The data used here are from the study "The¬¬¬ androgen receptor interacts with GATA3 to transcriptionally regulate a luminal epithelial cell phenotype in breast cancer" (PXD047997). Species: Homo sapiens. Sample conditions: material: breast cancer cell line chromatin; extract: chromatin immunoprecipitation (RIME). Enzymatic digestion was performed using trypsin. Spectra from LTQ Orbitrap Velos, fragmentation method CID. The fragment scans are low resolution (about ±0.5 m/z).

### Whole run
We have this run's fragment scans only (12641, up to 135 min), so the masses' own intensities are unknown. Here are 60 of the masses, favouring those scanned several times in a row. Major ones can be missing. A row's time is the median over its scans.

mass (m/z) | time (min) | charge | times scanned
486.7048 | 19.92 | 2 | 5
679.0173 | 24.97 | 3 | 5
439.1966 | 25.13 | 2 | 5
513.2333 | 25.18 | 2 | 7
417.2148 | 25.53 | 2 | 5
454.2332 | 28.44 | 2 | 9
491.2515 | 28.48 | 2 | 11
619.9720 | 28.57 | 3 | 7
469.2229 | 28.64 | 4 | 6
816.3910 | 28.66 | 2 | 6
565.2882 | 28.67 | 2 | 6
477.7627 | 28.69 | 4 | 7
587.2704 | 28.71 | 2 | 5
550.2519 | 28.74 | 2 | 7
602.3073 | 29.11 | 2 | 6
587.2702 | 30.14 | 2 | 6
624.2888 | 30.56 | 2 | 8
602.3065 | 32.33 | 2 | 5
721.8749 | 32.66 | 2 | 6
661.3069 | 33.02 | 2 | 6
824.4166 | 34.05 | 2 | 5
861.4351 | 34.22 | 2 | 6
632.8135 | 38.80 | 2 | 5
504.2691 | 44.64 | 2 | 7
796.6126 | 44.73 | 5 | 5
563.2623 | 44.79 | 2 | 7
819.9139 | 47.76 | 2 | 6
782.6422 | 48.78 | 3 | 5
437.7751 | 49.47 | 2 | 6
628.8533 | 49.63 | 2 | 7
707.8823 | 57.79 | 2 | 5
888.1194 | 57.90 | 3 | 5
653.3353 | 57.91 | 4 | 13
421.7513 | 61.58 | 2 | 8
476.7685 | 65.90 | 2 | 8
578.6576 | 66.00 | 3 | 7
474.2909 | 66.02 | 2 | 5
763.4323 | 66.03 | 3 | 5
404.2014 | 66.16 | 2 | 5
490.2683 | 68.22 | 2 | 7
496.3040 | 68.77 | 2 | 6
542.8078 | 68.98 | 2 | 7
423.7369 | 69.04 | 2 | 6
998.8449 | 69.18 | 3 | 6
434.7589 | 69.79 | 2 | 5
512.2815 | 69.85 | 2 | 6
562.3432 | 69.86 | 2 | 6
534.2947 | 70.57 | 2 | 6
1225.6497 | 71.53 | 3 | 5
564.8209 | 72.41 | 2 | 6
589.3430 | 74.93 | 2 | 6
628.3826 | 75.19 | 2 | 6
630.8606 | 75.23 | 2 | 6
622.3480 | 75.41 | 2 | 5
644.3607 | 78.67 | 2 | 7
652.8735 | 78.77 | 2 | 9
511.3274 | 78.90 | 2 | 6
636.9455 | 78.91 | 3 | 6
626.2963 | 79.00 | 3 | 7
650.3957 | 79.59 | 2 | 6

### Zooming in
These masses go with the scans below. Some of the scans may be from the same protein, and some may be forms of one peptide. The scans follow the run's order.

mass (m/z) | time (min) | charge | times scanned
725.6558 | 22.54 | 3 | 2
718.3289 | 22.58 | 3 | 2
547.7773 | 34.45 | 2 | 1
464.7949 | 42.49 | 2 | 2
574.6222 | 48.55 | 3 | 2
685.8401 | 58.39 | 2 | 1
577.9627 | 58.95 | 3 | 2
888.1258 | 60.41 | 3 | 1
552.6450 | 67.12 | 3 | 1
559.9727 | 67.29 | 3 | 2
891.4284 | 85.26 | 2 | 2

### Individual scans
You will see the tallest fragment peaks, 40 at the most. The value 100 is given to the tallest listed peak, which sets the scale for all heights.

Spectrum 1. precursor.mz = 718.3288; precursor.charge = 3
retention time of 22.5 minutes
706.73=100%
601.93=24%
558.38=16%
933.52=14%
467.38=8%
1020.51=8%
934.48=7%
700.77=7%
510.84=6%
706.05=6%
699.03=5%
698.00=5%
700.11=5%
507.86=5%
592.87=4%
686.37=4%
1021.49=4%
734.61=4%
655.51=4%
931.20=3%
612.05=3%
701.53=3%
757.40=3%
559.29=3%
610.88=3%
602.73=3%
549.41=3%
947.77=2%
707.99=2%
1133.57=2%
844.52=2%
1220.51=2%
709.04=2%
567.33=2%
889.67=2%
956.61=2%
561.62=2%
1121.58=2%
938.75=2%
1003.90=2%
Marked peaks:
- y8, 933.52
- y8 2+, 467.38
- y9 2+ +S, 510.84
- y10 +T, 1121.58
- y11 2+ +T, 612.05
- y12 2+ +S, 655.51
- y13 2+ +S, 699.03
- y14 2+ +A, 734.61
- y18 2+, 956.61
- b6, 686.37
- b7 +A, 757.40
- b8 +S, 844.52
- b11 +STT, 1133.57
- b11 2+, 567.33
- b12 +S, 1220.51
- b12 2+, 610.88
- b11-H2O 2+, 558.38
- b12-H2O 2+, 601.93
- y8 M+1, 934.48
First choice: LQEEGEASSTTSPTEETTQK (0.90)

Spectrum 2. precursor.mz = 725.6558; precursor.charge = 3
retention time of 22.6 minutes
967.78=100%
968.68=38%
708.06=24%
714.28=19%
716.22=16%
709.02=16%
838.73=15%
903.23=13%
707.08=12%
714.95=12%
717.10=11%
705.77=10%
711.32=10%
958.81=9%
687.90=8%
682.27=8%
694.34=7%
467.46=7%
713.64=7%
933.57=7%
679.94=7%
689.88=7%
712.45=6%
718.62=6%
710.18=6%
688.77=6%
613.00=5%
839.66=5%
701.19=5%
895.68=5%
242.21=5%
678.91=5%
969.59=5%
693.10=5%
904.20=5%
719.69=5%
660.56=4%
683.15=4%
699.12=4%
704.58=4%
Marked peaks:
- y8, 933.57
- y8 2+, 467.46
- y13 2+, 699.12
- y16 2+ +GE(na)A, 838.73
- y17 2+ +E, 903.23
- y18 2+ +E, 967.78
- b2 +LQ, 242.21
- b6, 708.06
- y18-H2O 2+ or y18-NH3 2+, 958.81
First choice: LQEEGEASSTTSPTEETTQK and a sodium ion in place of a proton (+21.982 Da), position not fixed by the fragments (0.40)

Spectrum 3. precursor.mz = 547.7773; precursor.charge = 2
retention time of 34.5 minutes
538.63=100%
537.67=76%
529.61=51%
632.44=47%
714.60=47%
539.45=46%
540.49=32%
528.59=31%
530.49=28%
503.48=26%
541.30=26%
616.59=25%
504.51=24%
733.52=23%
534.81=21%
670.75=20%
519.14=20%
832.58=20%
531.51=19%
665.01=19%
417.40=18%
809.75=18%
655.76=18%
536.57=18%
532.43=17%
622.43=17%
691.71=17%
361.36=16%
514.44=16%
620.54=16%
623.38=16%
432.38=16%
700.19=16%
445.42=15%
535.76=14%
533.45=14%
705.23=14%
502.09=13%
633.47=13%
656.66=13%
Marked peaks:
- y6, 705.23
- precursor-H2O 2+, 538.63
First choice: YILNESEAR (0.35)

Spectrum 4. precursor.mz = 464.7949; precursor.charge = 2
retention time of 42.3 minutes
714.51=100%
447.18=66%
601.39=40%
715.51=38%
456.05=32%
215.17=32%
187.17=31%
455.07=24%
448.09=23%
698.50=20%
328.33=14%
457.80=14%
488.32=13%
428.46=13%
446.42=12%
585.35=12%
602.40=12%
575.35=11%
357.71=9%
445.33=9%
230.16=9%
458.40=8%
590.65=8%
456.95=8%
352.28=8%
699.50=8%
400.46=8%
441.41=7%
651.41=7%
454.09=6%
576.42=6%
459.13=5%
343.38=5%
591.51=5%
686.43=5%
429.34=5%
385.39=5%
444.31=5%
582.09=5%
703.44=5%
Marked peaks:
- y4, 488.32
- y5 +L, 601.39
- y6 +L, 714.51
- y6 2+, 357.71
- b2 +TL, 215.17
- b3 +L, 328.33
- b4 +L, 441.41
- b6-NH3, 651.41
- a2, 187.17
- precursor-H2O 2+, 456.05
- y5 M+1, 602.40
- y6 M+1, 715.51
First choice: TLLLLNNK (0.90)

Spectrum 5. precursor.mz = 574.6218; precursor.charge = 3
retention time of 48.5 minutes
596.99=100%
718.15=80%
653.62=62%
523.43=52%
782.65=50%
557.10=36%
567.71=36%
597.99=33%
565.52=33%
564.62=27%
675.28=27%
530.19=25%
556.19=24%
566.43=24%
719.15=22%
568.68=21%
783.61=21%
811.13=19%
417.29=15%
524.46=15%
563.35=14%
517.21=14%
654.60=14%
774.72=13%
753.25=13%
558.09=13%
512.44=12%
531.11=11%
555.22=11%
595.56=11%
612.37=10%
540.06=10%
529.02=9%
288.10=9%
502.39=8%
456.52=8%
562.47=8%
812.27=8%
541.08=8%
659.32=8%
Marked peaks:
- y10 2+, 523.43
- y11 2+ +F, 596.99
- y12 2+ +I, 653.62
- y13 2+ +E, 718.15
- y14 2+ +E, 782.65
- y15 2+ +G, 811.13
- b3 +TGE, 288.10
- b4 +E, 417.29
- b5 +I, 530.19
- b14 2+, 753.25
- b6-H2O, 659.32
- b5 M+1, 531.11
First choice: TGEEIFGTIGMRPN(deam)AK (0.90)

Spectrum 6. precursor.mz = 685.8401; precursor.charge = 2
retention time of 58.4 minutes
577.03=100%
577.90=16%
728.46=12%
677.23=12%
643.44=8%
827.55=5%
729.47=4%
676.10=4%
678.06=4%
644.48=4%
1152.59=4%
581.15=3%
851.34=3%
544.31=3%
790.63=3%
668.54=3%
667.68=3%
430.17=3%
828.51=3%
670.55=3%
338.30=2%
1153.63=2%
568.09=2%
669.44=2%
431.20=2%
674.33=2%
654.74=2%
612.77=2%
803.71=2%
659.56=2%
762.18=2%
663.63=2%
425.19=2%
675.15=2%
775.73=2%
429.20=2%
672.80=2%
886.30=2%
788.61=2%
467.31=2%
Marked peaks:
- y2 +YR, 338.30
- y3 +E, 467.31
- y5 +FN, 728.46
- y6 +V, 827.55
- y9 +PDL, 1152.59
- y9 2+, 577.03
- b5, 544.31
- b6 +V, 643.44
- b7 +F, 790.63
- precursor-H2O 2+, 677.23
- b6 M+1, 644.48
- y5 M+1, 729.47
- y6 M+1, 828.51
- y9 M+1, 1153.63
First choice: FAPDLVFNEYR (0.99)

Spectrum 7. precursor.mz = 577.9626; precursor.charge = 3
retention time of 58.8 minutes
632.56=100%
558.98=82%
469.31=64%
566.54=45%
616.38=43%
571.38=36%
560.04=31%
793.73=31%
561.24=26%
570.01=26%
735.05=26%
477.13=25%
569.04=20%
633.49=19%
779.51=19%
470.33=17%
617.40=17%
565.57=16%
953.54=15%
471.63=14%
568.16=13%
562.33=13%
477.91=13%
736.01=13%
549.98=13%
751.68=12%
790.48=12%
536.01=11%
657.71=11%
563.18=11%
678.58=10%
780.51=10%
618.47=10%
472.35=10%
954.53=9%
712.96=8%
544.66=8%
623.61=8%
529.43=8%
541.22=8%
Marked peaks:
- y4, 469.31
- y5 +F, 616.38
- y6 +Y, 779.51
- y8 2+ +DY, 529.43
- b7, 790.48
- b8 +Y, 953.54
- b9 2+ +Y, 558.98
- b10 2+ +F, 632.56
- b13 2+ +PPQ, 793.73
- b9-H2O 2+, 549.98
- y4 M+1, 470.33
- y5 M+1, 617.40
- y6 M+1, 780.51
- b8 M+1, 954.53
First choice: DHVLPIDYYFPPQK (0.99)

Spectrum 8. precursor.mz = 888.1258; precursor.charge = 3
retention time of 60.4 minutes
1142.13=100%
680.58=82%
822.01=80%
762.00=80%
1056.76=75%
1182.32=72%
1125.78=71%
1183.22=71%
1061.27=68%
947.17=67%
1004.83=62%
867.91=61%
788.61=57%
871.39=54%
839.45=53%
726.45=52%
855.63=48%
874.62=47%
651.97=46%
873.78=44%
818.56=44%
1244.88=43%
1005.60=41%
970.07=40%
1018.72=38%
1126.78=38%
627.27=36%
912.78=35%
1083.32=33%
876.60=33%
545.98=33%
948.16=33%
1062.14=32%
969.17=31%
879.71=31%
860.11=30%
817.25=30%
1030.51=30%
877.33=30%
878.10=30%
Marked peaks:
- y4, 627.27
- y5 +V, 726.45
- y6 +L, 839.45
- y11 2+, 680.58
- y12 2+ +Y, 762.00
- y13 2+ +L, 818.56
- y15 2+ +KE, 947.17
- y16 2+ +D, 1004.83
- y17 2+ +L, 1061.27
- y18 2+ +E, 1125.78
- y19 2+ +I, 1182.32
- y19 3+, 788.61
- b16 2+, 912.78
- b17 2+ +L, 969.17
- b18 2+ +V, 1018.72
- b19 2+ +E, 1083.32
- b21 2+ +WH, 1244.88
First choice: SLVIELDKELYGPDNHLVEWHR (0.99)

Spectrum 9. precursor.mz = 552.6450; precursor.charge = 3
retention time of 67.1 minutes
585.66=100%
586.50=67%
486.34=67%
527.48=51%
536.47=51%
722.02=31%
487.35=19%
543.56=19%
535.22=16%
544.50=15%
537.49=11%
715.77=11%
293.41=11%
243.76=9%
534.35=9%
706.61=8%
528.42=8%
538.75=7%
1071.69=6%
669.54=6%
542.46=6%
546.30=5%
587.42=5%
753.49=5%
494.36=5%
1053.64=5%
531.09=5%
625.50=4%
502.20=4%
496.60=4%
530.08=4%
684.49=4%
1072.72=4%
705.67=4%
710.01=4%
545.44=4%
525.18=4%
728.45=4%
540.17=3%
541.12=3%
Marked peaks:
- y4, 486.34
- y4 2+, 243.76
- y5 2+ +V, 293.41
- y6 +V, 684.49
- y9 2+ +SES, 494.36
- y13 2+, 715.77
- b6, 669.54
- b10, 1071.69
- b10 2+, 536.47
- y7-H2O, 753.49
- y13-H2O 2+, 706.61
- b10-H2O, 1053.64
- b10-H2O 2+, 527.48
- b12-H2O 2+, 625.50
- y5 or b11 2+, 585.66
- y4 M+1, 487.35
- b10 M+1, 1072.72
First choice: LISEILSESVVPDVR (0.90)

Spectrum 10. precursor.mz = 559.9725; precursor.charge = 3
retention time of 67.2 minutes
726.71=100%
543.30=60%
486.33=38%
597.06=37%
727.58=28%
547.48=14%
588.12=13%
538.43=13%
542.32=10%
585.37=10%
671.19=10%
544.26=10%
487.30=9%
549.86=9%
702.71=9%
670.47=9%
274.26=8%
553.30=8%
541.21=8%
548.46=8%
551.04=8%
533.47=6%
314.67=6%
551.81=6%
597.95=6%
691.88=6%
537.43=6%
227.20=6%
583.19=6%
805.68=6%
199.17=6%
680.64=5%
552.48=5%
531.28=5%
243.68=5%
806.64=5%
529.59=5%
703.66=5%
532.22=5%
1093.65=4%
Compared with scan 9, the neutral mass is about 21.98 Da heavier. Shared peaks include that scan's y4 and y4 2+. Shifted by that mass, divided by the ion's charge: scan 9's b10 to 1093.65, b10 2+ to 547.48, y13 2+ to 726.71.
Marked peaks:
- y2 +VR, 274.26
- y4 +PD, 486.33
- y4 2+, 243.68
- y5 +V, 585.37
- y13 2+, 726.71
- b2 +LI, 227.20
- b10, 1093.65
- b10 2+, 547.48
- b11 2+ +V, 597.06
- b13 2+ +PD, 702.71
- b10-H2O 2+, 538.43
- b11-H2O 2+, 588.12
- a2, 199.17
- y4 M+1, 487.30
First choice: LISEILSESVVPDVR plus a sodium ion in place of a proton (+21.982 Da), site not determined (0.90)

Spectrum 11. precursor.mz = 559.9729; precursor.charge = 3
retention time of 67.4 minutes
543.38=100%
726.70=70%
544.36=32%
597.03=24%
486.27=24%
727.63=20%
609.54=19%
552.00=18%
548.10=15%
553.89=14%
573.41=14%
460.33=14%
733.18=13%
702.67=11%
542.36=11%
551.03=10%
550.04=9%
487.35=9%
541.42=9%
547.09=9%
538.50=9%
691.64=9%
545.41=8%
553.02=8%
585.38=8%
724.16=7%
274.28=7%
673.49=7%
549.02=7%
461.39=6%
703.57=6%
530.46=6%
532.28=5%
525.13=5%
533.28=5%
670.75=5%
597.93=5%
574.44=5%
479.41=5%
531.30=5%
Marked peaks:
- y2 +VR, 274.28
- y4 +PD, 486.27
- y5 +V, 585.38
- y10 2+, 551.03
- y13 2+ +SE(na)I, 726.70
- b11 2+, 597.03
- b6-H2O, 673.49
- b10-H2O 2+, 538.50
- y4 M+1, 487.35
First choice: LISEILSESVVPDVR + a sodium ion in place of a proton (+21.982 Da) (site open) (0.40)

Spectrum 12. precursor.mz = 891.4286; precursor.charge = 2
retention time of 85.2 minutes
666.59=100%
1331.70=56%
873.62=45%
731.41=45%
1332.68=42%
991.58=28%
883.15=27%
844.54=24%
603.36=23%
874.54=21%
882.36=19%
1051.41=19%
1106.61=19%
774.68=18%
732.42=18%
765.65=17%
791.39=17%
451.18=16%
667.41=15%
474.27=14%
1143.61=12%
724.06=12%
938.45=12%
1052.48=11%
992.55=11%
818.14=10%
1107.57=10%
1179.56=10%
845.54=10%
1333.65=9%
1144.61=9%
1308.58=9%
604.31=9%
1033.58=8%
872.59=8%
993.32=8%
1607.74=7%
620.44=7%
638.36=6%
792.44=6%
Marked peaks:
- y3 +WLR, 474.27
- y4 +E, 603.36
- y5 +Q, 731.41
- y6 +I, 844.54
- y7 +F, 991.58
- y8 +D, 1106.61
- y10 +PQ, 1331.70
- y10 2+, 666.59
- y11 2+ +D, 724.06
- y12 2+ +T, 774.68
- y13 2+ +S, 818.14
- b4, 451.18
- b7 +PQD, 791.39
- b8 +F, 938.45
- b9 +I, 1051.41
- b10 +Q, 1179.56
- b11 +E, 1308.58
- b13 +WL, 1607.74
- y12-H2O 2+, 765.65
- b9-H2O, 1033.58
- precursor-H2O 2+, 882.36
- y4 M+1, 604.31
- y5 M+1, 732.42
- b7 M+1, 792.44
- y6 M+1, 845.54
- y7 M+1, 992.55
- b9 M+1, 1052.48
- y8 M+1, 1107.57
- y10 M+1, 1332.68
First choice: FSTDPQDFIQEWLR (0.99)

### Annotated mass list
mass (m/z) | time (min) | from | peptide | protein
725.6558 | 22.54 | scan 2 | LQEEGEASSTTSPTEETTQK with a sodium ion in place of a proton (+21.982 Da) (unlocalised) (only a guess) | AR, if the peptide is right
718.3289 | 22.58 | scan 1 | LQEEGEASSTTSPTEETTQK | AR
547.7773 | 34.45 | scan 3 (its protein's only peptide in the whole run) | YILNESEAR (only a guess) | BRF1, if the peptide is right (rests on one peptide)
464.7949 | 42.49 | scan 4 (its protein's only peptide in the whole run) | TLLLLNNK | LRTM2 (rests on one peptide)
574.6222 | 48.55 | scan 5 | TGEEIFGTIGMRPN(deam)AK | PRMT1
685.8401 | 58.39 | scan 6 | FAPDLVFNEYR | AR
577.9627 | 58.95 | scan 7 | DHVLPIDYYFPPQK | AR
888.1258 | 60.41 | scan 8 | SLVIELDKELYGPDNHLVEWHR | SMARCD2
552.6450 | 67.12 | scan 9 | LISEILSESVVPDVR | SMARCE1
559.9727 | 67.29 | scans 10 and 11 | LISEILSESVVPDVR with a sodium ion in place of a proton (+21.982 Da) (unlocalised) | SMARCE1
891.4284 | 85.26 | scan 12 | FSTDPQDFIQEWLR | SMARCD2

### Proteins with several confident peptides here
- Scans 1, 6 and 7: 3 peptides of Androgen receptor (AR, P10275). These scans cover residues 545-558, 640-659 and 765-775 of its 920 residues. Scan 2 may belong here too.
- Scans 8 and 12: 2 peptides of SWI/SNF-related matrix-associated actin-dependent regulator of chromatin subfamily D member 2 (SMARCD2, Q92925). These scans cover residues 255-276 and 460-473 of its 531 residues.